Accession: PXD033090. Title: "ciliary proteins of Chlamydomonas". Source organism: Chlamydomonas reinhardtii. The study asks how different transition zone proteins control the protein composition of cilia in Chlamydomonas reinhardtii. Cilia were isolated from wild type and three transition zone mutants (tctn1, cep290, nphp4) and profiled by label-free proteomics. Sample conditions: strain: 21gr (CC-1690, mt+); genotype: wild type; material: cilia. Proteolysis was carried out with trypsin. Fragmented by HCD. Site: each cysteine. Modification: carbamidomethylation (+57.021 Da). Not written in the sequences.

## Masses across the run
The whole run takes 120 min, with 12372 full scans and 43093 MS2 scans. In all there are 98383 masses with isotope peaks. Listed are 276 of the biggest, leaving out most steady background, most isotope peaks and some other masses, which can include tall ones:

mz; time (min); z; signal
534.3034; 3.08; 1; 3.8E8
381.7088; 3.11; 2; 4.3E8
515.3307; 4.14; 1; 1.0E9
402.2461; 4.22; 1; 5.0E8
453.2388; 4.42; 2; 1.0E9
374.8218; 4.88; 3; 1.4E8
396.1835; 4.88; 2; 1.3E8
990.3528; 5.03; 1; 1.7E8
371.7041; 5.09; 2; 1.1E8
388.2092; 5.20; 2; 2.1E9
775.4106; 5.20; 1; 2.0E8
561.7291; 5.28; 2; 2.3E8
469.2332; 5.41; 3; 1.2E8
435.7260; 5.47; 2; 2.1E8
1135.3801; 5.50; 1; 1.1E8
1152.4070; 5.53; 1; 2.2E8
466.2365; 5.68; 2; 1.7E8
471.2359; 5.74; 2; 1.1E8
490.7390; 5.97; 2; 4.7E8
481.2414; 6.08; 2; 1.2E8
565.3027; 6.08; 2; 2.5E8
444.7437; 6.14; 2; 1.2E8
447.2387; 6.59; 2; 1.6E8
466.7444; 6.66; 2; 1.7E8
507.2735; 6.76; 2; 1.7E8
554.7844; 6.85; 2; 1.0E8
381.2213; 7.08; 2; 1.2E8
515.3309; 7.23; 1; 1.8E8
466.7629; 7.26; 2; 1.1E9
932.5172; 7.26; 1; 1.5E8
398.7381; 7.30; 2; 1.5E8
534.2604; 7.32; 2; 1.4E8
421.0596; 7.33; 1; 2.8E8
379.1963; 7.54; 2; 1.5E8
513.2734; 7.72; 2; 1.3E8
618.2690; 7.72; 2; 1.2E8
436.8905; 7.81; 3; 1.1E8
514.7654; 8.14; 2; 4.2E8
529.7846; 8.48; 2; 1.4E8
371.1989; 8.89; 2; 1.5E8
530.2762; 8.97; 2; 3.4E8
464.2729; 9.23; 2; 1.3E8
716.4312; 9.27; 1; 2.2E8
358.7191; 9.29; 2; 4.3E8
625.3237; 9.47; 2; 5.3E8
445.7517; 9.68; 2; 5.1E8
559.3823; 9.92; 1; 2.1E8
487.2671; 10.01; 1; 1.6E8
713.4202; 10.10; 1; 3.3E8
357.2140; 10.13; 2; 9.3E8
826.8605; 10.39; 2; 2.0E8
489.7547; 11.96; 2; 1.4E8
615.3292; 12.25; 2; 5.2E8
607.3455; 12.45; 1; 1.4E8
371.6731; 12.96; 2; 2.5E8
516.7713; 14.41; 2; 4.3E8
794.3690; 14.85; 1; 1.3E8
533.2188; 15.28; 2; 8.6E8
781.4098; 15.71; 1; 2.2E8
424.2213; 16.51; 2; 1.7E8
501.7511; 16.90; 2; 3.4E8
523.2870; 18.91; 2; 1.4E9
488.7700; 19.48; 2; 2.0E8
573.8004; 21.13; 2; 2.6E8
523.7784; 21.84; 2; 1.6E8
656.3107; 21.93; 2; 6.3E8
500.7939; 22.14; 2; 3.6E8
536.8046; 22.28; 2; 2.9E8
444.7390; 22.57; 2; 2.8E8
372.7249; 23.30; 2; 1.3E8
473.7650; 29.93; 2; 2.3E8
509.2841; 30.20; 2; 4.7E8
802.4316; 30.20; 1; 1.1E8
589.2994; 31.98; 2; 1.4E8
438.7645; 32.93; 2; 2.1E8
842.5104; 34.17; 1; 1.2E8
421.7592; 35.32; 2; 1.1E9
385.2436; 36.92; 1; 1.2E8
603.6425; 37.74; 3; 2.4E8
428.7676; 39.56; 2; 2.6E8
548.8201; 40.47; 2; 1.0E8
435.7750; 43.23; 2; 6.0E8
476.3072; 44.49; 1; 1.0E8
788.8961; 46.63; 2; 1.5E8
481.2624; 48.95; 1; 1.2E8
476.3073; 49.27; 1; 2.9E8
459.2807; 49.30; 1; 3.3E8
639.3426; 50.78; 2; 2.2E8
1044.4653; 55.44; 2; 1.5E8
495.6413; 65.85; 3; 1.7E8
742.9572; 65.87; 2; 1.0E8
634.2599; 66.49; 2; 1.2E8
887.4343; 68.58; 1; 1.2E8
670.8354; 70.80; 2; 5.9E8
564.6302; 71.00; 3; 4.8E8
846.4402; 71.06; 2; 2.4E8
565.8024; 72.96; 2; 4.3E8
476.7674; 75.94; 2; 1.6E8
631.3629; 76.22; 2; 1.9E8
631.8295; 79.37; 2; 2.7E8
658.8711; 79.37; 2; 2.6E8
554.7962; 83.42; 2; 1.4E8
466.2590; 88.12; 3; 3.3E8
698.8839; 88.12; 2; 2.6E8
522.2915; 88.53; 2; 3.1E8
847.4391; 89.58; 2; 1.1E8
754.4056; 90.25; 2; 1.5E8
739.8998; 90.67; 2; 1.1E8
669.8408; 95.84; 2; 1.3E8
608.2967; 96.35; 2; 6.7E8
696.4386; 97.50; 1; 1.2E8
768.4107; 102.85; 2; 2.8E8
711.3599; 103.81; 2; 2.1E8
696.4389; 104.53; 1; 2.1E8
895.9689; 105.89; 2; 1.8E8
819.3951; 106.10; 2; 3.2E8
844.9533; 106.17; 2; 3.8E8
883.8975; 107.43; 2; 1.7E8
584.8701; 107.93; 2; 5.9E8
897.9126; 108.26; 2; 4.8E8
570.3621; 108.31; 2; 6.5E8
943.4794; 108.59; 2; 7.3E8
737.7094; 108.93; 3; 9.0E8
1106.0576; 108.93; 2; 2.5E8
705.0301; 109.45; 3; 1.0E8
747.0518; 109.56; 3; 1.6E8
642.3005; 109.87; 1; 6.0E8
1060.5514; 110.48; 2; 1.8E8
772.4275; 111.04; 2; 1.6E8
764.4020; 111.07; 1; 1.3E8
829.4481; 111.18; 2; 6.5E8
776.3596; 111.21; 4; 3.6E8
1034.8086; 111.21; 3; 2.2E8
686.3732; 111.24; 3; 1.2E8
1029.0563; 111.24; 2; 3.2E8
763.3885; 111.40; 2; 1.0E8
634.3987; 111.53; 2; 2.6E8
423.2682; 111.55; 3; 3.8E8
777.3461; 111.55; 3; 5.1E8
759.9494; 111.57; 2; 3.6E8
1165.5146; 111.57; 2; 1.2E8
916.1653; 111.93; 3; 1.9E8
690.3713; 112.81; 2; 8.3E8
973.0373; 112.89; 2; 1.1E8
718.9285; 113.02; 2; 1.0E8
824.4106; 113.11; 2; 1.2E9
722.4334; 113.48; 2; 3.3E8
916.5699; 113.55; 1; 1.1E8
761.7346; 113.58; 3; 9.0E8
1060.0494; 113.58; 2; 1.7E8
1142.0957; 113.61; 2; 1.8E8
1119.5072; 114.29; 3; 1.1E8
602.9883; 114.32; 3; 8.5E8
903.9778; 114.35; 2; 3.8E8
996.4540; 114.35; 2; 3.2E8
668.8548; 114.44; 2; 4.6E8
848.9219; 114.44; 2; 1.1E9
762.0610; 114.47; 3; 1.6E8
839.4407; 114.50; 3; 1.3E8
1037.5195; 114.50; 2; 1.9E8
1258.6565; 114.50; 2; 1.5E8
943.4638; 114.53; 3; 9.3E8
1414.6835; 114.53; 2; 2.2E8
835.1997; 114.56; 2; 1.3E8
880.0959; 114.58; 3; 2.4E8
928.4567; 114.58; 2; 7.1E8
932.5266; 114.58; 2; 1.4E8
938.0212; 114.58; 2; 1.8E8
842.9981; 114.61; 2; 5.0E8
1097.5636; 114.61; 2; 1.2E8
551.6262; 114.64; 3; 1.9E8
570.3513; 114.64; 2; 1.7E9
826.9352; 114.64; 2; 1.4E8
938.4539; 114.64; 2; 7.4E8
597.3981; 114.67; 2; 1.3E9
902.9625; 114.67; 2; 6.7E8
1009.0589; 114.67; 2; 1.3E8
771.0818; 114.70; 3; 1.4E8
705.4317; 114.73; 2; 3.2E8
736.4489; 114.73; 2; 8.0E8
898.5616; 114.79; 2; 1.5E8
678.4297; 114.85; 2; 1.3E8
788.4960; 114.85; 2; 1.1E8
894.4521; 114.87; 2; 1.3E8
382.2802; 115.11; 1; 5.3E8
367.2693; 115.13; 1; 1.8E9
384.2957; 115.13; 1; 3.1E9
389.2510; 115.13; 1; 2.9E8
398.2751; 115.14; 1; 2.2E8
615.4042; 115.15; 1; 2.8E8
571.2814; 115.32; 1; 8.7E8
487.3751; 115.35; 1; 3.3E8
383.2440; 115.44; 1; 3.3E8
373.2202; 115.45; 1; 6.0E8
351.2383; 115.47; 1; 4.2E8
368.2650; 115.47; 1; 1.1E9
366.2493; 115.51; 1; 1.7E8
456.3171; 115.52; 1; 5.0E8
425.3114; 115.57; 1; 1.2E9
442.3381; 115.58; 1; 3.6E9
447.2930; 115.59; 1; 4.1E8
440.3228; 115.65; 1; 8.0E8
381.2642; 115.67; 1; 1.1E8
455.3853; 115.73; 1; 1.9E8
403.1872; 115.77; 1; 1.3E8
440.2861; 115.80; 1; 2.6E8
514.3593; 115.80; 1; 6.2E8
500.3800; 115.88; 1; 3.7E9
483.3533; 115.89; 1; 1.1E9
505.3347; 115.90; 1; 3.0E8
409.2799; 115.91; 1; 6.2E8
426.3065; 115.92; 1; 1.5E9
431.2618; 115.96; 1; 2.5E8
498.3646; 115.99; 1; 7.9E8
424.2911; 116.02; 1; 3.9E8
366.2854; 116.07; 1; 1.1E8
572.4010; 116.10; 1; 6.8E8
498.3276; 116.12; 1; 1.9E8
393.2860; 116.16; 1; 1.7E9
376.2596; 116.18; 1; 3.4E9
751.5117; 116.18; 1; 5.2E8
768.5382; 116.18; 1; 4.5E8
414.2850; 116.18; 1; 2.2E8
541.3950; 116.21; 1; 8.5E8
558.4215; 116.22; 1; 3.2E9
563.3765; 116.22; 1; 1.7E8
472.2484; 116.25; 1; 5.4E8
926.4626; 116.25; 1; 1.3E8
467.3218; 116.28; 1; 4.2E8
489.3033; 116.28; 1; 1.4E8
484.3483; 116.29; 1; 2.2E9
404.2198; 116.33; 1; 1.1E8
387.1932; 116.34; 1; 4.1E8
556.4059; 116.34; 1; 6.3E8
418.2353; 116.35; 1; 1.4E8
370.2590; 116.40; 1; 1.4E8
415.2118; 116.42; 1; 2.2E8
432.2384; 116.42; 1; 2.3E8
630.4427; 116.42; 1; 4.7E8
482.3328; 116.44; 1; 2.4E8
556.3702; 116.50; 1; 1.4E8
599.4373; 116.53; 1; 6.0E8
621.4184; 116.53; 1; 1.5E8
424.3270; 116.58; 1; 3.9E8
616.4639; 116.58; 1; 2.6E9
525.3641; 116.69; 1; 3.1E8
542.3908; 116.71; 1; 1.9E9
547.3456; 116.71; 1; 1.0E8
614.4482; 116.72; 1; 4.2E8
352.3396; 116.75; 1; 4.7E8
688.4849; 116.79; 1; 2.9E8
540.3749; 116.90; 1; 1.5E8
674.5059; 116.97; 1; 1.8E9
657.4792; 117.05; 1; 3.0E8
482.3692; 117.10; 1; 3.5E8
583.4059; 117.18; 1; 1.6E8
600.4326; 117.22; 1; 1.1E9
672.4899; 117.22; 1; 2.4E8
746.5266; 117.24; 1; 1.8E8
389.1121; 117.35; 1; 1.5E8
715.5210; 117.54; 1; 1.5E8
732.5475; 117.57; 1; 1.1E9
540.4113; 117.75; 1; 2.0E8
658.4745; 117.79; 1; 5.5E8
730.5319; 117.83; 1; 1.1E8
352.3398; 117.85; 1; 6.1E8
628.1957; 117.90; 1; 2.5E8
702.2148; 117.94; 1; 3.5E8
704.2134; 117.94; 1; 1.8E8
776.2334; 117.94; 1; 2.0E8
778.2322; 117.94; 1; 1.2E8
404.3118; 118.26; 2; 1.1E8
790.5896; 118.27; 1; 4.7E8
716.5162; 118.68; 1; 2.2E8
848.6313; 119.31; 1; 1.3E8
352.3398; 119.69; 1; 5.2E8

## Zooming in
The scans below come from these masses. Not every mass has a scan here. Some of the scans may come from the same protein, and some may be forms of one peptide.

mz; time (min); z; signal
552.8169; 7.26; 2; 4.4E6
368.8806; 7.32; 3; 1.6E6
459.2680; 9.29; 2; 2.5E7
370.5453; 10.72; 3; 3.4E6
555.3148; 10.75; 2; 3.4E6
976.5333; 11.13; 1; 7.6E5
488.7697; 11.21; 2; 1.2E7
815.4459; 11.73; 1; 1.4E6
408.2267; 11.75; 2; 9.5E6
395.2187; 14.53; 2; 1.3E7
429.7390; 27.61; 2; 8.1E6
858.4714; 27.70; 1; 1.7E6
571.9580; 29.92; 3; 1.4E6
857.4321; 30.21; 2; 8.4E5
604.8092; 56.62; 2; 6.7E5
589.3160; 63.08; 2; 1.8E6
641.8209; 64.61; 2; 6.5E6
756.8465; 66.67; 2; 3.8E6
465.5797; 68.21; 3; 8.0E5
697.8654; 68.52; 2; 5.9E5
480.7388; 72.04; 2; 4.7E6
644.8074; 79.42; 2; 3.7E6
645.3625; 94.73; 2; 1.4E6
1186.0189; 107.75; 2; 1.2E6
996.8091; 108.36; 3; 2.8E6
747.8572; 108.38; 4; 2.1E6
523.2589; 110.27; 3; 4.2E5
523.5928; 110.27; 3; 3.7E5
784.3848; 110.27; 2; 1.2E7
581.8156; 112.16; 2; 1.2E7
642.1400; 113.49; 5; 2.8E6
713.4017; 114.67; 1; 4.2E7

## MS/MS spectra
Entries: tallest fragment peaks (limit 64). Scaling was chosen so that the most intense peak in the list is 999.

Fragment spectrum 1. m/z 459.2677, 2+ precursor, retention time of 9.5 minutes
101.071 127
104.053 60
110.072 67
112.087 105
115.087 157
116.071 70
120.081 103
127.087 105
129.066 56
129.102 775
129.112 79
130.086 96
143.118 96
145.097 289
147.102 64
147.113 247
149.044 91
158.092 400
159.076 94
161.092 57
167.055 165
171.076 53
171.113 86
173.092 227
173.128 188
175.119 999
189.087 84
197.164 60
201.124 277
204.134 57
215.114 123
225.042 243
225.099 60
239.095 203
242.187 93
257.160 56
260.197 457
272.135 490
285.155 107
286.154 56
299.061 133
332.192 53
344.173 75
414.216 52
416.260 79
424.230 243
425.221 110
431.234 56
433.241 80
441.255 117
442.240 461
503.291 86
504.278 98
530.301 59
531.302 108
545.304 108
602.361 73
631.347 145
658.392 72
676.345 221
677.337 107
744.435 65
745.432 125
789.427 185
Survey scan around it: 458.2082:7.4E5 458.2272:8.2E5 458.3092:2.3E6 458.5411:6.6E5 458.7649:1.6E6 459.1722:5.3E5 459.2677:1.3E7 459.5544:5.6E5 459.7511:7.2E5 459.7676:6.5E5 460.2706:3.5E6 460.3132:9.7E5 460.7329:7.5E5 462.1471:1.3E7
Peptide: KLMAVAER
Conf.: likely, 75%
Alternatives: none
Protein: Uncharacterized protein (CHLRE_04g217914v5, A0A2K3DTF4), if the peptide is right
Marked peaks: 175.12: y1, 158.09: y1-NH3, 676.35: y6, 789.43: y7, 545.30: y5, 112.09: immonium R-NH3, 242.19: b2, 129.11: immonium R, 104.05: immonium M, 286.15: y2-H2O

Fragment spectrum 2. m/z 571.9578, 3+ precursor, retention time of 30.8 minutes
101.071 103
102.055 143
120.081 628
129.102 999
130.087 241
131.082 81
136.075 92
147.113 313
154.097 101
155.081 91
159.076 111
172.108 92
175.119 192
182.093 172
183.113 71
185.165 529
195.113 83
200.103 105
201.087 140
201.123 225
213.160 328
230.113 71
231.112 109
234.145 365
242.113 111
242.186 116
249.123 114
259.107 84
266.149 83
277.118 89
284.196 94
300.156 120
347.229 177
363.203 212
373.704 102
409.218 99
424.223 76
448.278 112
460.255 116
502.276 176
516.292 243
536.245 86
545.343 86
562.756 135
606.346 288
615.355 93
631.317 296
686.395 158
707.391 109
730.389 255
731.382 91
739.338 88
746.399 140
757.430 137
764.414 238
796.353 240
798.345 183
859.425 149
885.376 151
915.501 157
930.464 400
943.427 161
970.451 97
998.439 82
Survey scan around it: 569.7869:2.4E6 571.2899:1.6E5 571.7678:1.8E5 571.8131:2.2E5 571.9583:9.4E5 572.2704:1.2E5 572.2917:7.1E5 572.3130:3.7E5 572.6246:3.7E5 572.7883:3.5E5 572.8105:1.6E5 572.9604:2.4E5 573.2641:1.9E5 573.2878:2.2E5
Peptide: IKEFEDSTGTGTTISK
Conf.: near certain, 99%
Alternatives: none
Protein: Uncharacterized protein (CHLRE_04g217914v5, A0A2K3DTF4)
Marked peaks: 129.10: y1-H2O, 120.08: immonium F, 234.15: y2, 147.11: y1, 606.35: y6, 130.09: y1-NH3, 764.41: y8, 347.23: y3, 102.06: immonium E, 746.40: y8-H2O, 242.19: b2, 448.28: y4, 707.39: y7, 373.70: y8-H2O(2+)

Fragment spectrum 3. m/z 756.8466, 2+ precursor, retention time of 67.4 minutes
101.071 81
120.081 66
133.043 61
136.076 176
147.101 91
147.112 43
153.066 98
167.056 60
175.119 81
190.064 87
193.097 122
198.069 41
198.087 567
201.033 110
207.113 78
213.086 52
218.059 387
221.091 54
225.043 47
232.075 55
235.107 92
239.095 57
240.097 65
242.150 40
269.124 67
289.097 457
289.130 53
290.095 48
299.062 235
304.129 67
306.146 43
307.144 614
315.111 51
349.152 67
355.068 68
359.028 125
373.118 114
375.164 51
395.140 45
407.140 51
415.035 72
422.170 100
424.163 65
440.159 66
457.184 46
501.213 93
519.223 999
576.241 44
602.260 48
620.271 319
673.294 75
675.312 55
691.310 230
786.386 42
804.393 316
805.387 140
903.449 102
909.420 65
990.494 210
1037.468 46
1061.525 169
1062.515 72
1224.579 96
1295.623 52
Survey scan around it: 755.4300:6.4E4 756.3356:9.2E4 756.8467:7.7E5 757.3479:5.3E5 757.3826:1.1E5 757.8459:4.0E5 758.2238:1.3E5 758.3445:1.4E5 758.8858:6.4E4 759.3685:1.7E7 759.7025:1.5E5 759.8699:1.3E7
Peptide: GCAYASVLATPDCK
Conf.: near certain, 99%
Alternatives: none
Protein: Uncharacterized protein (CHLRE_04g217914v5, A0A2K3DTF4)
Marked peaks: 519.22: y4, 307.14: y2, 289.10: b3, 218.06: b2, 620.27: y5, 804.39: y7, 691.31: y6, 990.49: y9, 136.08: immonium Y, 1061.53: y10, 373.12: internal PDC, 422.17: y3, 501.21: y4-H2O, 235.11: internal AY, 190.06: a2, 207.11: internal AY-CO, 673.29: y6-H2O, 133.04: immonium C(cam), 232.08: internal CA, 1295.62: y12, 213.09: internal PD, 602.26: y5-H2O, 395.14: internal CAY, 147.11: y1, 306.15: internal AYA, 786.39: y7-H2O

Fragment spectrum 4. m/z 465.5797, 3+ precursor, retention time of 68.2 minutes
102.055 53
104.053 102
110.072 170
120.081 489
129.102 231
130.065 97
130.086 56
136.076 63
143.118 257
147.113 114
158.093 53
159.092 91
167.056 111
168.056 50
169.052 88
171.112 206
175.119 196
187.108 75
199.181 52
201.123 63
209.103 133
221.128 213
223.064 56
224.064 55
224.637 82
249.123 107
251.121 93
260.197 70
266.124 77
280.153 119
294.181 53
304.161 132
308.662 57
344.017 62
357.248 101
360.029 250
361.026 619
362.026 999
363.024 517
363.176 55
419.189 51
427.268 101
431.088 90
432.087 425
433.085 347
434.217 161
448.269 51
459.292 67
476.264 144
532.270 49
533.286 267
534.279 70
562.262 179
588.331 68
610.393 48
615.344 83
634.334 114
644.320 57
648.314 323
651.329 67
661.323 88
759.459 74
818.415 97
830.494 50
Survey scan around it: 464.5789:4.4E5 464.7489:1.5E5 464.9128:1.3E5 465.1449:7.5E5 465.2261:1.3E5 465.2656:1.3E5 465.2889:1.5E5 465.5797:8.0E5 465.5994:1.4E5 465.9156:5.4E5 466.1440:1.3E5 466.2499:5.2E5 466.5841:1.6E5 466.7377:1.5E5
Peptide: HAGPITGLDVCVR
Conf.: near certain, 99%
Alternatives: none
Protein: Uncharacterized protein (CHLRE_04g217914v5, A0A2K3DTF4)
Marked peaks: 648.31: y5, 533.29: y4, 175.12: y1, 110.07: immonium H, 434.22: y3, 476.26: b5, 209.10: b2, 280.15: b6-H2O(2+), 634.33: b7, 818.42: y7, 266.12: b3, 308.66: b7-H2O(2+), 363.18: b4, 158.09: y1-NH3, 448.27: a5

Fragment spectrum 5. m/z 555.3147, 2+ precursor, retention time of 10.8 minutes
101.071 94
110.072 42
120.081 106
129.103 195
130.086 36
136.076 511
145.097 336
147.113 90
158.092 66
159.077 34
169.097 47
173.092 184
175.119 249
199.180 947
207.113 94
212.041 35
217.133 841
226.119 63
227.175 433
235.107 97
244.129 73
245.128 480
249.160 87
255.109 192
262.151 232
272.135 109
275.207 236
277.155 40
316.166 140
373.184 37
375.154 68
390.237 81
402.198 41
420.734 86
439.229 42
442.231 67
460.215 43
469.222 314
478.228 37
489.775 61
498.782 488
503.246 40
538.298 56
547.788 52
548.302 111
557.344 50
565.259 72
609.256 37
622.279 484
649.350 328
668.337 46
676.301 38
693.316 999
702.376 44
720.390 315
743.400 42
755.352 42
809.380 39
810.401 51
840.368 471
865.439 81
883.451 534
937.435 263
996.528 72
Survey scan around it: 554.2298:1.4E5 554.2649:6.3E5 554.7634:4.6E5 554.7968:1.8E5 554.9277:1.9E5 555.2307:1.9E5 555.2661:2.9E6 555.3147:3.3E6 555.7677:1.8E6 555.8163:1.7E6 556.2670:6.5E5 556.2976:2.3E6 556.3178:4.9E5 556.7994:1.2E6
Peptide: LLYATGTDKK
Conf.: near certain, 99%
Alternatives: none
Protein: Uncharacterized protein (CHLRE_04g217914v5, A0A2K3DTF4)
Marked peaks: 199.18: a2, 883.45: y8, 136.08: immonium Y, 227.18: b2, 649.35: y6, 720.39: b7, 275.21: y2, 129.10: y1-H2O, 548.30: y5, 147.11: y1, 390.24: b3, 865.44: y8-H2O, 996.53: y9, 375.15: internal TGTD, 442.23: y8(2+), 702.38: b7-H2O, 402.20: internal GTDK, 130.09: y1-NH3

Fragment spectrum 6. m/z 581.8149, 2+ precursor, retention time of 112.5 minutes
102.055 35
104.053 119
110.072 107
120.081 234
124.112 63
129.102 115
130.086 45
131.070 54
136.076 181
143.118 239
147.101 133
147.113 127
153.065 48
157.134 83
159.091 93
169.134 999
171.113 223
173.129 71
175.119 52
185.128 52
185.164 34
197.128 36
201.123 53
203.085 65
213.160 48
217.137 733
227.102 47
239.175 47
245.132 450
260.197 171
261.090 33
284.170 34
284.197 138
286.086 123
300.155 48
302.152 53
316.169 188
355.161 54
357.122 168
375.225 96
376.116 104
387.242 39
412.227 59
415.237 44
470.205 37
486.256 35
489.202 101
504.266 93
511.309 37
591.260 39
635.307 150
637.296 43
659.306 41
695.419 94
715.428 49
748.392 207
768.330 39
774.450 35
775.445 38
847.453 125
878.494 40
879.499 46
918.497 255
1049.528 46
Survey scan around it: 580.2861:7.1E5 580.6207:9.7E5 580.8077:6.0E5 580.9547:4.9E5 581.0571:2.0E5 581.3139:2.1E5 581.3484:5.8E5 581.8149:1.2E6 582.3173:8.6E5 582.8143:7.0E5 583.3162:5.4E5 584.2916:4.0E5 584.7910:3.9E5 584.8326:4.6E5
Peptide: LMAVLMEDLK
Conf.: near certain, 99%
Alternatives: none
Protein: Uncharacterized protein (CHLRE_04g217914v5, A0A2K3DTF4)
Marked peaks: 217.14: a2, 245.13: b2, 918.50: y8, 748.39: y6, 316.17: b3, 260.20: y2, 635.31: y5, 284.20: internal AVL, 147.11: y1, 847.45: y7, 104.05: immonium M, 129.10: y1-H2O, 376.12: internal MED, 489.20: internal LMED, 375.23: y3, 504.27: y4, 302.15: internal MAV, 1049.53: y9, 130.09: y1-NH3, 415.24: b4, 387.24: a4, 102.06: immonium E, 486.26: y4-H2O

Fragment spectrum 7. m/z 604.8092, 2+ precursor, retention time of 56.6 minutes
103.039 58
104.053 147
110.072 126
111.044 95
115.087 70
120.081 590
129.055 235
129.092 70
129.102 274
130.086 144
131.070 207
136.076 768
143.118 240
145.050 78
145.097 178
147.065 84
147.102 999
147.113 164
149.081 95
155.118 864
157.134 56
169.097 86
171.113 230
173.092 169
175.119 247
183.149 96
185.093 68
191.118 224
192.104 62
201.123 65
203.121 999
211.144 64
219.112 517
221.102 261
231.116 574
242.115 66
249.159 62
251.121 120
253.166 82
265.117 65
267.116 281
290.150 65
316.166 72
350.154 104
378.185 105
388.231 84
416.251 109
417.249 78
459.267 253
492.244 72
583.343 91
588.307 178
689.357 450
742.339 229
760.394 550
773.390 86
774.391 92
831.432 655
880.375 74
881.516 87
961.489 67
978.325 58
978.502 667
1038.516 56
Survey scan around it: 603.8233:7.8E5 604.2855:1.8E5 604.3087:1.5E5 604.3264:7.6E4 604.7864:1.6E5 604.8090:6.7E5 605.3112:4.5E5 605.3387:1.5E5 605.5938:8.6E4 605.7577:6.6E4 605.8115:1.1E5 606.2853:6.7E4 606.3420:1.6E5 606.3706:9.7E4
Peptide: VMFAATEAGGVR
Conf.: near certain, 99%
Alternatives: none
Protein: Uncharacterized protein (CHLRE_04g217914v5, A0A2K3DTF4)
Marked peaks: 203.12: a2, 978.50: y10, 831.43: y9, 120.08: immonium F, 231.12: b2, 760.39: y8, 689.36: y7, 459.27: y5, 175.12: y1, 588.31: y6, 104.05: immonium M, 378.19: b3, 350.15: internal MFA, 388.23: y4, 290.15: internal FAA

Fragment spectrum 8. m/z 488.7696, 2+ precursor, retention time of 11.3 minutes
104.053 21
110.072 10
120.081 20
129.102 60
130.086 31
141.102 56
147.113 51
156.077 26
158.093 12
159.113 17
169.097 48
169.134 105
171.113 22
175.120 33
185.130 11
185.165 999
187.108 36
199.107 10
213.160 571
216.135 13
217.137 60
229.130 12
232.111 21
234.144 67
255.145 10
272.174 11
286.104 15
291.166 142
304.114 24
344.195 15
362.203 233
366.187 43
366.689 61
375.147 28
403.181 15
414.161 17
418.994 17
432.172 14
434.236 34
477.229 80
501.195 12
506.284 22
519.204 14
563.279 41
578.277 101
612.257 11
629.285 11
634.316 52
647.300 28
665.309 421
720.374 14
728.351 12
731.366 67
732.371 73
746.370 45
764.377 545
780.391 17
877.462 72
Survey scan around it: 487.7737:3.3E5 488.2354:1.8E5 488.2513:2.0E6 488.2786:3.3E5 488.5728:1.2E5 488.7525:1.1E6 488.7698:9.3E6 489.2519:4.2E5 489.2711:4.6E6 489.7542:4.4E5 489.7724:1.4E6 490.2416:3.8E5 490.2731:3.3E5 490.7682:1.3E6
Peptide: VLVSTDAGSK
Conf.: near certain, 99%
Alternatives: none
Protein: Uncharacterized protein (CHLRE_04g217914v5, A0A2K3DTF4)
Marked peaks: 185.17: a2, 213.16: b2, 764.38: y8, 665.31: y7, 362.20: y4, 291.17: y3, 578.28: y6, 477.23: y5, 877.46: y9, 234.14: y2, 129.10: y1-H2O, 147.11: y1, 169.10: internal VS-H2O, 746.37: y8-H2O, 187.11: internal VS, 130.09: y1-NH3, 647.30: y7-H2O, 304.11: internal STD, 159.11: internal VS-CO, 286.10: internal STD-H2O, 403.18: internal VSTD, 344.20: y4-H2O, 216.14: y2-H2O

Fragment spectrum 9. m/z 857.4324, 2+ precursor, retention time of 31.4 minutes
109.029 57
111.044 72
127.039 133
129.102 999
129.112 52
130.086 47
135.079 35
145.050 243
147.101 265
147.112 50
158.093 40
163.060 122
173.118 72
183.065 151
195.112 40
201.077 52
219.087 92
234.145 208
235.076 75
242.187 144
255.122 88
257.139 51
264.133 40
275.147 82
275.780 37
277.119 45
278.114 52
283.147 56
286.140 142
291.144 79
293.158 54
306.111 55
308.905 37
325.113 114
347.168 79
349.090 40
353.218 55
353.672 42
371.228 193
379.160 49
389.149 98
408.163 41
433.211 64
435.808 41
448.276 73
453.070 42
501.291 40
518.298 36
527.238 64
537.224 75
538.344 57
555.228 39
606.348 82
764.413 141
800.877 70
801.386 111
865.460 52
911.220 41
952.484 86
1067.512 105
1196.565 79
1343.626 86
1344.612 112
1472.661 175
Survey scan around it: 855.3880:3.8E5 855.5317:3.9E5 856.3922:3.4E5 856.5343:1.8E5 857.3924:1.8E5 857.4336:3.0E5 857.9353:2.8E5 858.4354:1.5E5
The same neutral mass as scan 2, at another charge. The peaks in common include scan 2's b2, y1, y2, y4, y6 and y8.
Peptide: IKEFEDSTGTGTTISK
Conf.: near certain, 99%
Alternatives: none
Protein: Uncharacterized protein (CHLRE_04g217914v5, A0A2K3DTF4)
Marked peaks: 129.10: y1-H2O, 234.15: y2, 371.23: b3, 1472.66: y14, 242.19: b2, 764.41: y8, 801.39: y15(2+) isotope, 1067.51: y11, 1343.63: y13, 952.48: y10, 606.35: y6, 1196.57: y12, 448.28: y4, 800.88: y15(2+), 353.22: b3-H2O, 865.46: y9, 147.11: y1, 130.09: y1-NH3, 518.30: b4

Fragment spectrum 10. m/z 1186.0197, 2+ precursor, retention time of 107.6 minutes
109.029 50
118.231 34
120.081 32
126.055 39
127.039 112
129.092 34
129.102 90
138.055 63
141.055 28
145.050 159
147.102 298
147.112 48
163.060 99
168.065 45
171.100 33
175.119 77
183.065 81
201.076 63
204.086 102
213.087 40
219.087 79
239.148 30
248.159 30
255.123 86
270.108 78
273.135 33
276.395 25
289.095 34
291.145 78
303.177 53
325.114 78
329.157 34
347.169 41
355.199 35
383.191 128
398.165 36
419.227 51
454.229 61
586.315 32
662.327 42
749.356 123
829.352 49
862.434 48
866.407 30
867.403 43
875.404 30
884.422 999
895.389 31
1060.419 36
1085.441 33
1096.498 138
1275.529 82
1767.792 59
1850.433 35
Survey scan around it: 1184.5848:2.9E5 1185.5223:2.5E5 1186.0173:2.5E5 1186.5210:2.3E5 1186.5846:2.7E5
Peptide: DPGLASCQCWVPDPPGSNEQR with an M+1 precursor
Conf.: very likely, 90%
Alternatives: none
Protein: Uncharacterized protein (CHLRE_04g217914v5, A0A2K3DTF4)
Marked peaks: 884.42: y8, 1096.50: y10, 383.19: b4, 270.11: b3, 175.12: y1, 454.23: b5, 303.18: y2, 829.35: b8, 867.40: y8-NH3, 213.09: b2, 355.20: a4, 866.41: y8-H2O

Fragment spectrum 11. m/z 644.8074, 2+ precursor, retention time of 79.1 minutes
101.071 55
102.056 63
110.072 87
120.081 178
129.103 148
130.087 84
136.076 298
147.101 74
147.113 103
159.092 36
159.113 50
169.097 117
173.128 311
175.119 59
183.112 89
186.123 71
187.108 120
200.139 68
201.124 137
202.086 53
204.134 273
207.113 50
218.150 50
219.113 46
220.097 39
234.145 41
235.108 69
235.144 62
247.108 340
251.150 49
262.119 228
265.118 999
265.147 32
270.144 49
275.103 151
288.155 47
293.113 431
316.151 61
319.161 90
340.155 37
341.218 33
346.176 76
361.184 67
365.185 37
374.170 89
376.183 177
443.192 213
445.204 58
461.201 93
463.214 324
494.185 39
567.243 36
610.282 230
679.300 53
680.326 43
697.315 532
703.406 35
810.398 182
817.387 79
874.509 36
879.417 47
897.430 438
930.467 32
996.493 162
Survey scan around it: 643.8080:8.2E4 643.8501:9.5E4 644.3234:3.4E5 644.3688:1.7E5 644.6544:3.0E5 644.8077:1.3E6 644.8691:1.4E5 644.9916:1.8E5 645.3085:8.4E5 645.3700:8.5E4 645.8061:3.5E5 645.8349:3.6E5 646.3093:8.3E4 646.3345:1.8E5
Peptide: EYVSLSFSGDGK
Conf.: near certain, 99%
Alternatives: none
Protein: Uncharacterized protein (CHLRE_04g217914v5, A0A2K3DTF4)
Marked peaks: 265.12: a2, 697.32: y7, 897.43: y9, 293.11: b2, 463.21: y5, 173.13: internal SL-CO, 136.08: immonium Y, 204.13: y2, 610.28: y6, 810.40: y8, 120.08: immonium F, 376.18: y4, 996.49: y10, 275.10: b2-H2O, 129.10: y1-H2O, 201.12: internal SL, 187.11: y2-NH3, 147.11: y1, 461.20: b4-H2O, 319.16: y3, 183.11: internal SL-H2O, 374.17: b3-H2O, 130.09: y1-NH3, 186.12: y2-H2O, 235.11: internal SF, 102.06: a1, 445.20: y5-H2O, 679.30: y7-H2O, 207.11: internal SF-CO, 270.14: internal SLS-H2O, 879.42: y9-H2O, 288.16: internal SLS, 340.16: y7-H2O(2+)

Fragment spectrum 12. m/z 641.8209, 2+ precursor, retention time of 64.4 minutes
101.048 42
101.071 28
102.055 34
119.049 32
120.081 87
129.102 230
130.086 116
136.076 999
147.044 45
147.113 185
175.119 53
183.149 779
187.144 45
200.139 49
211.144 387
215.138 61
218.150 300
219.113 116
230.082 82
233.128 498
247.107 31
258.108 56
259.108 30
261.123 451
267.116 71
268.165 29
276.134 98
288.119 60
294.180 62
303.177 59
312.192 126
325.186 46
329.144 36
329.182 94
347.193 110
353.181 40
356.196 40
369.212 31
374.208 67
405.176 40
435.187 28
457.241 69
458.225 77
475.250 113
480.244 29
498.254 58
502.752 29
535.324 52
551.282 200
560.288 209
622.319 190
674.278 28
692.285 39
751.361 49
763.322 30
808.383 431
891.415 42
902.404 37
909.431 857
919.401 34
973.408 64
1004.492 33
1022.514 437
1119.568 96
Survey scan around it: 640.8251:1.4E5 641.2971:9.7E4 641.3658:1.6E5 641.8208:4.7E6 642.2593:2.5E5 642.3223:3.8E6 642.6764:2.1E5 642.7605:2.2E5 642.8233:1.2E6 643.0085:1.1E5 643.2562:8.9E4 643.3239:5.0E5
Peptide: YPLTGEFQEAK
Conf.: near certain, 99%
Alternatives: none
Protein: Uncharacterized protein (CHLRE_04g217914v5, A0A2K3DTF4)
Marked peaks: 136.08: immonium Y, 909.43: y8, 183.15: internal PL-CO, 233.13: a2, 261.12: b2, 1022.51: y9, 808.38: b7, 211.14: internal PL, 218.15: y2, 129.10: y1-H2O, 560.29: y10(2+), 551.28: y10-H2O(2+), 622.32: y5, 147.11: y1, 312.19: internal PLT, 130.09: y1-NH3, 475.25: b4, 347.19: y3, 276.13: internal FQ, 1119.57: y10, 329.18: y3-H2O, 120.08: immonium F, 458.23: y4-NH3, 457.24: b4-H2O, 374.21: b3, 294.18: internal PLT-H2O, 215.14: internal LT, 288.12: internal TGE, 498.25: internal PLTGE, 258.11: internal QE, 751.36: y6, 200.14: y2-H2O, 187.14: internal LT-CO, 891.42: y8-H2O, 405.18: internal EFQ, 356.20: b3-H2O, 329.14: internal QEA, 102.06: immonium E, 369.21: internal PLTG, 502.75: y9-H2O(2+), 435.19: internal TGEF, 101.07: immonium Q

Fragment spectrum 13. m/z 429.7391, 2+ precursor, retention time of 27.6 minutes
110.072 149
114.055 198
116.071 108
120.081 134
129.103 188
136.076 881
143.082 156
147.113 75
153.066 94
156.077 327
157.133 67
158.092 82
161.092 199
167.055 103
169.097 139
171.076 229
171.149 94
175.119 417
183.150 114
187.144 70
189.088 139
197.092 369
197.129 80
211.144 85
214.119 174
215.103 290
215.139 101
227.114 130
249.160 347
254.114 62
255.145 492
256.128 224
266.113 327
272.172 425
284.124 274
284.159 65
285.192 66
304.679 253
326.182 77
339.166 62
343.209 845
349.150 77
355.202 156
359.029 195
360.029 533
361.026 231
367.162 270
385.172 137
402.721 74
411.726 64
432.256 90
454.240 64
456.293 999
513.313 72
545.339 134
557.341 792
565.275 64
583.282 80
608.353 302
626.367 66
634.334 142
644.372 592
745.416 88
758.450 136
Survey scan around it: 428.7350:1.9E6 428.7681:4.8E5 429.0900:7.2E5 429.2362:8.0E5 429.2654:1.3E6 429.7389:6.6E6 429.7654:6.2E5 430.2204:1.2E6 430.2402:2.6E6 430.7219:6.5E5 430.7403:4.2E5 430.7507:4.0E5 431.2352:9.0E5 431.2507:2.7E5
Peptide: (+42.01)-ATSTLAPR
Conf.: near certain, 99%
Alternatives: none
Protein: Uncharacterized protein (CHLRE_04g217914v5, A0A2K3DTF4)
Marked peaks: 456.29: y4, 343.21: y3, 557.34: y5, 644.37: y6, 255.15: y2-NH3, 272.17: y2, 175.12: y1, 197.09: b2-H2O, 215.10: b2, 284.12: b3-H2O, 171.08: internal TS-H2O, 161.09: internal TS-CO, 114.06: b1, 169.10: internal AP, 189.09: internal TS, 385.17: b4-H2O, 215.14: internal TL, 745.42: y7, 158.09: y1-NH3, 197.13: internal TL-H2O, 326.18: y3-NH3, 187.14: internal TL-CO, 626.37: y6-H2O

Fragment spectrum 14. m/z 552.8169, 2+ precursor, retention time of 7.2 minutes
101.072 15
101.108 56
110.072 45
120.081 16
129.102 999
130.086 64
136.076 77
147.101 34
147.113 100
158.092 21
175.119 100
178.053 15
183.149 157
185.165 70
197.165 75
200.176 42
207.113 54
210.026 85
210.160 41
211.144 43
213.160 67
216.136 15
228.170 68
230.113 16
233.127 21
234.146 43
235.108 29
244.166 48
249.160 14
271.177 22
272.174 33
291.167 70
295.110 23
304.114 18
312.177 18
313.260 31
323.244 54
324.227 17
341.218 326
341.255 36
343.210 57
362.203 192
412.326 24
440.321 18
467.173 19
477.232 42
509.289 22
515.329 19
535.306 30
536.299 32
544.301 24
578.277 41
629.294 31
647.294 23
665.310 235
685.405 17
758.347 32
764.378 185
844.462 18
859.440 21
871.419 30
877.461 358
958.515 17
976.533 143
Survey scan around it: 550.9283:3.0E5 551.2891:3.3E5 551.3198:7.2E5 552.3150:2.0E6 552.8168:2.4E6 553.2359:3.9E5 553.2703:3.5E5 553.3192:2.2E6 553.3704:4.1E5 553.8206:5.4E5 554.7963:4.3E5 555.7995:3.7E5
Relative to scan 8, this peptide measures about 128.09 Da heavier. Shared peaks include scan 8's y2, y3, y4, y5, y6, y7, y8 and y9. Moved by the same mass: scan 8's b2 to 341.26 (b3 here).
Peptide: KVLVSTDAGSK
Conf.: near certain, 99%
Alternatives: none
Protein: Uncharacterized protein (CHLRE_04g217914v5, A0A2K3DTF4)
Marked peaks: 129.10: y1-H2O, 877.46: y9, 665.31: y7, 362.20: y4, 764.38: y8, 976.53: y10, 147.11: y1, 291.17: y3, 185.17: internal VL-CO, 228.17: b2, 213.16: internal VL, 130.09: y1-NH3, 101.11: a1, 323.24: b3-H2O, 211.14: b2-NH3, 234.15: y2, 200.18: a2, 477.23: y5, 210.16: b2-H2O, 578.28: y6, 341.26: b3, 313.26: a3, 412.33: a4, 544.30: precursor-NH3(2+), 647.29: y7-H2O, 440.32: b4, 304.11: internal STD, 324.23: b3-NH3, 958.52: b10, 230.11: y5-H2O(2+), 216.14: y2-H2O

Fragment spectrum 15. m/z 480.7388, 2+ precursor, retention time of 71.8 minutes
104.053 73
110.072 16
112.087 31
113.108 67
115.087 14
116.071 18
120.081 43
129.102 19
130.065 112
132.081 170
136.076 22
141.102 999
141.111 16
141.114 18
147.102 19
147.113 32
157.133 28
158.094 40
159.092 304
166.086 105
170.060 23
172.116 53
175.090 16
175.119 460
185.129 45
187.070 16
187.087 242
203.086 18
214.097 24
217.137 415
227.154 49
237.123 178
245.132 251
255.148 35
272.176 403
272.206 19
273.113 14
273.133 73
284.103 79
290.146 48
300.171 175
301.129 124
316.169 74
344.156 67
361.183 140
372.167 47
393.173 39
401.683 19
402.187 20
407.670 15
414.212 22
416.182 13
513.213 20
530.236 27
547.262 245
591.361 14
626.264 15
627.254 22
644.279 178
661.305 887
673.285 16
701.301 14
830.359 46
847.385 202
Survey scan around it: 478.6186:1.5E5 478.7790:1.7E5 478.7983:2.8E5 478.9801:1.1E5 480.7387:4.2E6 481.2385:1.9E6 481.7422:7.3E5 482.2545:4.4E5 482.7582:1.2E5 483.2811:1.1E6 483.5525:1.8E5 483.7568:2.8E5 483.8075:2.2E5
Peptide: LWNWADR
Conf.: near certain, 99%
Alternatives: none
Protein: Uncharacterized protein (CHLRE_04g217914v5, A0A2K3DTF4)
Marked peaks: 661.31: y5, 175.12: y1, 272.18: a2, 159.09: immonium W, 547.26: y4, 847.39: y6, 644.28: y5-NH3, 300.17: b2, 361.18: y3, 301.13: internal WN, 273.13: internal WN-CO, 344.16: y3-NH3, 290.15: y2, 372.17: internal NWA, 830.36: y6-NH3, 158.09: y1-NH3, 112.09: immonium R-NH3, 530.24: y4-NH3, 414.21: b3, 187.07: internal AD

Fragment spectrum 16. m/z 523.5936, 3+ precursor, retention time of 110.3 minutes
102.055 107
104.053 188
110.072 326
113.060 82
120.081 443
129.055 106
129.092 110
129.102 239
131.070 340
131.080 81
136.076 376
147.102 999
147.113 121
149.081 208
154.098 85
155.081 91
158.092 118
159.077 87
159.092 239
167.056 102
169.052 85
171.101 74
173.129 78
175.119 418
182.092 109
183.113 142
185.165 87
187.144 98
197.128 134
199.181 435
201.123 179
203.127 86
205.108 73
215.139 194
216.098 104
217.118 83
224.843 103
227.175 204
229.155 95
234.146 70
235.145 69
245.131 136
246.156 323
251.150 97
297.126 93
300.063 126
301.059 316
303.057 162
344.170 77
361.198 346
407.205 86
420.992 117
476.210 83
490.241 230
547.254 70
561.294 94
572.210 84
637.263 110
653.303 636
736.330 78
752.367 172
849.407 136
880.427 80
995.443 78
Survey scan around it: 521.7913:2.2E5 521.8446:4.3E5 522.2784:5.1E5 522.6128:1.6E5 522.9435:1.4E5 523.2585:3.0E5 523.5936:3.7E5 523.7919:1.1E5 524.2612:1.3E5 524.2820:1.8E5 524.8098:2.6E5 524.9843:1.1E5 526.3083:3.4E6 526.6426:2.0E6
Peptide: LISAGMDGAVYEWR with an M+1 precursor
Conf.: near certain, 99%
Alternatives: none
Protein: Uncharacterized protein (CHLRE_04g217914v5, A0A2K3DTF4)
Marked peaks: 653.30: y4, 199.18: a2, 175.12: y1, 136.08: immonium Y, 361.20: y2, 159.09: immonium W, 490.24: y3, 227.18: b2, 104.05: immonium M, 752.37: y5, 158.09: y1-NH3, 102.06: immonium E, 216.10: internal SAG, 880.43: y7, 995.44: y8, 344.17: y2-NH3

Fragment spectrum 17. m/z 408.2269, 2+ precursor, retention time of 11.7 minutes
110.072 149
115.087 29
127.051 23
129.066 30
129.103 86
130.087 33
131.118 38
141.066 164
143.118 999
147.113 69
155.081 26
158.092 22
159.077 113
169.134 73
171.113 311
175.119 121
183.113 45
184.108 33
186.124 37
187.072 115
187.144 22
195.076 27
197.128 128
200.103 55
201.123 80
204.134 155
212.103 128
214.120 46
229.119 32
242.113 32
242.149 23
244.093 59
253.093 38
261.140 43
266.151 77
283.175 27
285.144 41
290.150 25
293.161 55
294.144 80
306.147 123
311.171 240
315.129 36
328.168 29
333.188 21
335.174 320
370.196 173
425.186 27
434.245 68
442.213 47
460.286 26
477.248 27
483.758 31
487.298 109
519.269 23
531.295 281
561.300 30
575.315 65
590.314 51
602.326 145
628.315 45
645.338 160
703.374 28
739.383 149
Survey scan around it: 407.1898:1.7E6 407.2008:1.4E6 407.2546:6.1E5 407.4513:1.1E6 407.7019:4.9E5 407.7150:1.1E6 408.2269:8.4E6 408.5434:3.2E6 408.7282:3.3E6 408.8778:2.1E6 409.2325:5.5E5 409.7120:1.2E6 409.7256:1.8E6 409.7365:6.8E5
Peptide: AVNPVMGK
Conf.: near certain, 99%
Alternatives: none
Protein: Uncharacterized protein (CHLRE_04g217914v5, A0A2K3DTF4)
Marked peaks: 143.12: a2, 335.17: y3, 171.11: b2, 531.30: y5, 311.17: internal VNP, 645.34: y6, 204.13: y2, 212.10: internal NP, 197.13: internal PV, 129.10: y1-H2O, 266.15: y5(2+), 169.13: internal PV-CO, 147.11: y1, 434.25: y4, 442.21: internal NPVM, 214.12: internal VN, 628.32: y6-NH3, 186.12: y2-H2O, 130.09: y1-NH3, 184.11: internal NP-CO, 328.17: internal PVM
Likely interfering peptide: ADAGAVHDLQAR, 3+, precursor 408.54. Ions: 175.12: y1, 187.07: b2, 315.13: b4, 487.30: y4, 602.33: y5, 739.38: y6

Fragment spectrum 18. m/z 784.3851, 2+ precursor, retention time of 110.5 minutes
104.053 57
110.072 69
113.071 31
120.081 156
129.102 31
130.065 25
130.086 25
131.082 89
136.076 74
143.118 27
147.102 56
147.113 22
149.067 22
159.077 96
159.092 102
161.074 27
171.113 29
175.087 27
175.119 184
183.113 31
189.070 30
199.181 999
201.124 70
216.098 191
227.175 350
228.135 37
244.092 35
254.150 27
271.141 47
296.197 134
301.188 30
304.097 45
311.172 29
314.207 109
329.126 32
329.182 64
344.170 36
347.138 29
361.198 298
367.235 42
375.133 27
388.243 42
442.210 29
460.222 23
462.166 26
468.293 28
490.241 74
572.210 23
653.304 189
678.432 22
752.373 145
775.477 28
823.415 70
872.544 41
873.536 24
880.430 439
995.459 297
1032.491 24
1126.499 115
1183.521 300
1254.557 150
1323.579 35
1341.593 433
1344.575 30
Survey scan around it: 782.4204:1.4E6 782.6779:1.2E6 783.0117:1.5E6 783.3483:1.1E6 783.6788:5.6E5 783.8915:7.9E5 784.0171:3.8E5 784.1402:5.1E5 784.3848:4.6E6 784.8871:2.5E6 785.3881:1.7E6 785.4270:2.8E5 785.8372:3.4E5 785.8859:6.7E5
Peptide: LISAGMDGAVYEWR
Conf.: near certain, 99%
Alternatives: none
Protein: Uncharacterized protein (CHLRE_04g217914v5, A0A2K3DTF4)
Marked peaks: 199.18: a2, 880.43: y7, 1341.59: y12, 227.18: b2, 1183.52: y10, 361.20: y2, 995.46: y8, 216.10: internal SAG, 653.30: y4, 175.12: y1, 1254.56: y11, 752.37: y5, 296.20: b3-H2O, 1126.50: y9, 314.21: b3, 159.09: immonium W, 159.08: internal SA, 131.08: internal SA-CO, 490.24: y3, 136.08: immonium Y, 823.42: y6, 201.12: internal IS, 329.18: internal ISAG, 104.05: immonium M, 304.10: internal GMD, 367.24: b4-H2O, 228.14: internal GAV, 344.17: y2-NH3, 244.09: internal DGA, 1323.58: y12-H2O, 183.11: internal IS-H2O, 189.07: internal GM, 347.14: internal SAGM, 171.11: internal AV, 143.12: internal AV-CO, 375.13: internal AGMD, 161.07: internal GM-CO

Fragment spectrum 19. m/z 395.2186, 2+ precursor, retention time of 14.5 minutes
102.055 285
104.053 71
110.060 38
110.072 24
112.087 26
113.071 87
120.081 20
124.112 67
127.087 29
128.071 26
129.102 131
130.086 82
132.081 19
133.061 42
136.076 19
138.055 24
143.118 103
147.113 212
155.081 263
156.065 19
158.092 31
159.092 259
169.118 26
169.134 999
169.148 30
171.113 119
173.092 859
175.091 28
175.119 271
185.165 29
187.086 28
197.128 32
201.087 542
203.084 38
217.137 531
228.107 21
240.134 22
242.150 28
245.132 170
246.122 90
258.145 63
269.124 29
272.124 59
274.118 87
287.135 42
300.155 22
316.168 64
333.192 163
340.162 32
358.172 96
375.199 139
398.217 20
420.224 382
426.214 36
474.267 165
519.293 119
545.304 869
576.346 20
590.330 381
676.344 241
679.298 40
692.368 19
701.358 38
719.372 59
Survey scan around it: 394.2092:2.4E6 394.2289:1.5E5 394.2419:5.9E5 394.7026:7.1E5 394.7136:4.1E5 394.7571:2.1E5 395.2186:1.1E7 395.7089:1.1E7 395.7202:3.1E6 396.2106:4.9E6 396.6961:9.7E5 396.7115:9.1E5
Peptide: LMAVAER
Conf.: very likely, 95%
Alternatives: none
Protein: Uncharacterized protein (CHLRE_04g217914v5, A0A2K3DTF4)
Marked peaks: 545.30: y5, 217.14: a2, 102.06: immonium E, 175.12: y1, 676.34: y6, 245.13: b2, 474.27: y4, 375.20: y3, 358.17: y3-NH3, 104.05: immonium M, 316.17: b3, 287.14: y2-NH3, 158.09: y1-NH3, 242.15: internal AVA, 112.09: immonium R-NH3, 300.16: internal VAE
Likely interfering peptide: AEAVSWK, 2+, precursor 395.71. Ions: 147.11: y1, 201.09: b2, 272.12: b3, 333.19: y2, 420.22: y3, 519.29: y4, 590.33: y5, 719.37: y6

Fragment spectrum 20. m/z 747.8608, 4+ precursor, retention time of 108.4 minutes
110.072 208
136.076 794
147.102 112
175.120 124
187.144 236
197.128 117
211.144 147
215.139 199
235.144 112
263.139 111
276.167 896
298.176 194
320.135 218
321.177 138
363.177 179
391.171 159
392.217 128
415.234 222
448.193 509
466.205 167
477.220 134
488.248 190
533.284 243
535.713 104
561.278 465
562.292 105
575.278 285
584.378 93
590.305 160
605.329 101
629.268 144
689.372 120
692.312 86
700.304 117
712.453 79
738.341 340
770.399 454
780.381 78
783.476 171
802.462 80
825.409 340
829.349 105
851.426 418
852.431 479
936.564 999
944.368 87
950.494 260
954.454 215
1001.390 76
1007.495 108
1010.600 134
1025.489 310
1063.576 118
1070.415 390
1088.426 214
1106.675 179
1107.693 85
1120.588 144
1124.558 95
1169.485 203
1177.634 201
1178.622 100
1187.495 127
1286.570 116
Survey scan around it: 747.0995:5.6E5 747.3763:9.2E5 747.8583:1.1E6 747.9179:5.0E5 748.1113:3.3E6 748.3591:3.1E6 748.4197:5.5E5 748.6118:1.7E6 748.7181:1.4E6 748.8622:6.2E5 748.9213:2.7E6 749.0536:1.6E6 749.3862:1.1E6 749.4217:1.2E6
Peptide: DNVHYAEDGSVVYPAGHNIVLYSPDTR
Conf.: near certain, 99%
Alternatives: none
Protein: Uncharacterized protein (CHLRE_04g217914v5, A0A2K3DTF4)
Marked peaks: 276.17: y2, 136.08: immonium Y, 448.19: b4-H2O, 770.40: y14(2+), 851.43: y7, 1070.42: b10-H2O, 738.34: y6, 575.28: y5, 950.49: y8, 1088.43: b10, 110.07: immonium H, 1169.49: b11-H2O, 488.25: y4, 363.18: internal PAGH, 466.21: b4, 590.31: internal PAGHNI, 629.27: b5, 477.22: internal PAGHN, 1187.50: b11, 175.12: y1, 1063.58: y9, 700.30: b6, 1286.57: b12, 235.14: internal VY-CO, 263.14: internal VY, 829.35: b7, 535.71: b10-H2O(2+), 944.37: b8, 1001.39: b9

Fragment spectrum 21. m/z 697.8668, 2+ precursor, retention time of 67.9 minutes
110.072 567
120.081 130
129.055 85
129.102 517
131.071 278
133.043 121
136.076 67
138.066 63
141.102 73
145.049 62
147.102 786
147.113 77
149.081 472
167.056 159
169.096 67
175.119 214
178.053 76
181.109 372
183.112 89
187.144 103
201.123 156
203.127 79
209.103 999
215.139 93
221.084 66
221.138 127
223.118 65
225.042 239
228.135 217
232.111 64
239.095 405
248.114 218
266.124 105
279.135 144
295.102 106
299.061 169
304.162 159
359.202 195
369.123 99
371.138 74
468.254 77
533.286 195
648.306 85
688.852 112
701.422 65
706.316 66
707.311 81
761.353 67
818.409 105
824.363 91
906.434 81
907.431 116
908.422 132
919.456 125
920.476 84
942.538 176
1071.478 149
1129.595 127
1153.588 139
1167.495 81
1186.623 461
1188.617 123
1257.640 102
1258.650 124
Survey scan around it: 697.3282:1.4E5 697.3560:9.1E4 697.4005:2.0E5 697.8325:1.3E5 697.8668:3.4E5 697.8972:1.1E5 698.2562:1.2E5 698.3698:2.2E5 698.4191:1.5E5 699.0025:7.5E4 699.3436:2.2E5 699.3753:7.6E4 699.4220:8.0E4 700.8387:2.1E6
The same neutral mass as scan 4, at another charge and at about the same time. Shared peaks include scan 4's b2, b3, y1, y4, y5 and y7.
Peptide: HAGPITGLDVCVR
Conf.: near certain, 99%
Alternatives: none
Protein: Uncharacterized protein (CHLRE_04g217914v5, A0A2K3DTF4)
Marked peaks: 209.10: b2, 110.07: immonium H, 1186.62: y11, 181.11: a2, 248.11: b3-H2O, 175.12: y1, 533.29: y4, 1129.60: y10, 919.46: y8, 1258.65: y12 isotope, 133.04: immonium C(cam), 688.85: precursor-H2O(2+), 266.12: b3, 818.41: y7, 1257.64: y12, 648.31: y5

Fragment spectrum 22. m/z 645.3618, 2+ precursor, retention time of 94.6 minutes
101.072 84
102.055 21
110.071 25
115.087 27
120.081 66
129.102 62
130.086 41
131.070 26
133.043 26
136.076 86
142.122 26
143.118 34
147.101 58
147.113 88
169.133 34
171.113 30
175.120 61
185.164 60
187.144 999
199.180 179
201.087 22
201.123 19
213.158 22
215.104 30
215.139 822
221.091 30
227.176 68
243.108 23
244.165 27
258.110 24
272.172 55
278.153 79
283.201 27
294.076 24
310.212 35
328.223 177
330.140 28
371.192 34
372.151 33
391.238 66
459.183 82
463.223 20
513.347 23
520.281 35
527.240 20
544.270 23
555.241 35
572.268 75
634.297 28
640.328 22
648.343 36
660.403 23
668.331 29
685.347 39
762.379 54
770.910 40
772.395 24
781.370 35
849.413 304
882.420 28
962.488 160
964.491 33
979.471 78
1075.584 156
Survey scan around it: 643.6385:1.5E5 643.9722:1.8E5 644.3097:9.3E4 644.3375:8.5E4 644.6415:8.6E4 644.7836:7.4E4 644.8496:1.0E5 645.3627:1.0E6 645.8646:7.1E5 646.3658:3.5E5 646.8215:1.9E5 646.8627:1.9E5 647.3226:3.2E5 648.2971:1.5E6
Peptide: TLLLSNQEIMK
Conf.: near certain, 99%
Alternatives: none
Protein: Uncharacterized protein (CHLRE_04g217914v5, A0A2K3DTF4)
Marked peaks: 187.14: a2, 215.14: b2, 849.41: y7, 199.18: internal LL-CO, 328.22: b3, 962.49: y8, 1075.58: y9, 147.11: y1, 101.07: immonium Q, 459.18: internal SNQE, 278.15: y2, 227.18: internal LL, 391.24: y3, 129.10: y1-H2O, 762.38: y6, 130.09: y1-NH3, 648.34: y5, 520.28: y4, 310.21: b3-H2O, 371.19: internal QEI, 372.15: internal NQE, 330.14: internal SNQ, 258.11: internal QE, 243.11: internal NQ, 102.06: immonium E, 201.12: internal LS

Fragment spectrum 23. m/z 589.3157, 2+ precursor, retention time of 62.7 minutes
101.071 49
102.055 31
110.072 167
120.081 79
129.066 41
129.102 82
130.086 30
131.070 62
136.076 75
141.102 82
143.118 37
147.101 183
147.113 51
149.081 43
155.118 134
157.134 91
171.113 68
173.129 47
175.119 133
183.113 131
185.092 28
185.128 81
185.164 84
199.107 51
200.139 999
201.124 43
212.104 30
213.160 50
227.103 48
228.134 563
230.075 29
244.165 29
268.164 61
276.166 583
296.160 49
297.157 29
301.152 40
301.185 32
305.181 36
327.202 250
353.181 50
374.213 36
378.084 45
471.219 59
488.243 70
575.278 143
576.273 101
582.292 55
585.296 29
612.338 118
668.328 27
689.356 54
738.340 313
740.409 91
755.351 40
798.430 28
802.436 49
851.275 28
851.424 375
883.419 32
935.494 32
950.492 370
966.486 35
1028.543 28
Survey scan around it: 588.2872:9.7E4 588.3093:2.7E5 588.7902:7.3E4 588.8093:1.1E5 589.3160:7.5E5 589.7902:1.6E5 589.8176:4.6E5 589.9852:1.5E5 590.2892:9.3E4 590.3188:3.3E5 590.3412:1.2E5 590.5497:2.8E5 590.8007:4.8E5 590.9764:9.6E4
Relative to scan 20, the neutral mass is about 1810.80 Da lighter. Shared peaks include scan 20's y1, y2, y4, y5, y6, y7 and y8.
Peptide: NIVLYSPDTR
Conf.: near certain, 99%
Alternatives: none
Protein: Uncharacterized protein (CHLRE_04g217914v5, A0A2K3DTF4)
Marked peaks: 200.14: a2, 276.17: y2, 228.13: b2, 851.42: y7, 950.49: y8, 738.34: y6, 327.20: b3, 575.28: y5, 175.12: y1, 185.16: internal IV-CO, 136.08: immonium Y, 488.24: y4, 471.22: y4-NH3, 213.16: internal IV, 185.09: internal SP

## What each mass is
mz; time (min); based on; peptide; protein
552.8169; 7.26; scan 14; KVLVSTDAGSK; Uncharacterized protein (A0A2K3DTF4)
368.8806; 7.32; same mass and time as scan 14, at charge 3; KVLVSTDAGSK; Uncharacterized protein (A0A2K3DTF4)
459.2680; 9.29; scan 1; KLMAVAER (uncertain); Uncharacterized protein (A0A2K3DTF4), if the peptide is right
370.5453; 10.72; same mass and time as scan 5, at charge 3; LLYATGTDKK; Uncharacterized protein (A0A2K3DTF4)
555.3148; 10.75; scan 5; LLYATGTDKK; Uncharacterized protein (A0A2K3DTF4)
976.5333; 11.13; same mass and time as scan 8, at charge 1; VLVSTDAGSK; Uncharacterized protein (A0A2K3DTF4)
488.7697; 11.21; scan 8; VLVSTDAGSK; Uncharacterized protein (A0A2K3DTF4)
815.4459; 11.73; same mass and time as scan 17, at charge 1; AVNPVMGK; Uncharacterized protein (A0A2K3DTF4)
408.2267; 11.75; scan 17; AVNPVMGK; Uncharacterized protein (A0A2K3DTF4)
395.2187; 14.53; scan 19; LMAVAER; Uncharacterized protein (A0A2K3DTF4)
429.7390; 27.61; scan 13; (+42.01)-ATSTLAPR; Uncharacterized protein (A0A2K3DTF4)
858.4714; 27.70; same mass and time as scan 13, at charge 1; (+42.01)-ATSTLAPR; Uncharacterized protein (A0A2K3DTF4)
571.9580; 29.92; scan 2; IKEFEDSTGTGTTISK; Uncharacterized protein (A0A2K3DTF4)
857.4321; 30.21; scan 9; IKEFEDSTGTGTTISK; Uncharacterized protein (A0A2K3DTF4)
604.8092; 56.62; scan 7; VMFAATEAGGVR; Uncharacterized protein (A0A2K3DTF4)
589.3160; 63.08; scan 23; NIVLYSPDTR; Uncharacterized protein (A0A2K3DTF4)
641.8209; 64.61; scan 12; YPLTGEFQEAK; Uncharacterized protein (A0A2K3DTF4)
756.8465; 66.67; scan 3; GCAYASVLATPDCK; Uncharacterized protein (A0A2K3DTF4)
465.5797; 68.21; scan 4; HAGPITGLDVCVR; Uncharacterized protein (A0A2K3DTF4)
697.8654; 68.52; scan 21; HAGPITGLDVCVR; Uncharacterized protein (A0A2K3DTF4)
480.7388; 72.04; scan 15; LWNWADR; Uncharacterized protein (A0A2K3DTF4)
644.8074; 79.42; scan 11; EYVSLSFSGDGK; Uncharacterized protein (A0A2K3DTF4)
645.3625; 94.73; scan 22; TLLLSNQEIMK; Uncharacterized protein (A0A2K3DTF4)
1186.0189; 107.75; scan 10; DPGLASCQCWVPDPPGSNEQR with an M+1 precursor; Uncharacterized protein (A0A2K3DTF4)
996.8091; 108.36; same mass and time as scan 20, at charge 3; DNVHYAEDGSVVYPAGHNIVLYSPDTR; Uncharacterized protein (A0A2K3DTF4)
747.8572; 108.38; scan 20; DNVHYAEDGSVVYPAGHNIVLYSPDTR; Uncharacterized protein (A0A2K3DTF4)
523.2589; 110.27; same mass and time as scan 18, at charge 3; LISAGMDGAVYEWR; Uncharacterized protein (A0A2K3DTF4)
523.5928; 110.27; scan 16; LISAGMDGAVYEWR with an M+1 precursor; Uncharacterized protein (A0A2K3DTF4)
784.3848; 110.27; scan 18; LISAGMDGAVYEWR; Uncharacterized protein (A0A2K3DTF4)
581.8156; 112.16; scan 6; LMAVLMEDLK; Uncharacterized protein (A0A2K3DTF4)
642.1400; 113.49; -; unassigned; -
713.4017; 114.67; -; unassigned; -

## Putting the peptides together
- Scans 2, 3, 4, 5, 6, 7, 8, 9, 10, 11, 12, 13, 14, 15, 16, 17, 18, 19, 20, 21, 22 and 23: 19 peptides of Uncharacterized protein (CHLRE_04g217914v5, A0A2K3DTF4). These scans cover residues 2-9, 20-46, 71-77, 95-117, 187-194, 196-216, 316-326, 340-352, 368-374, 408-417, 480-493, 507-546, 566-577 and 581-591 of its 1316 residues. Scan 1 may belong here too.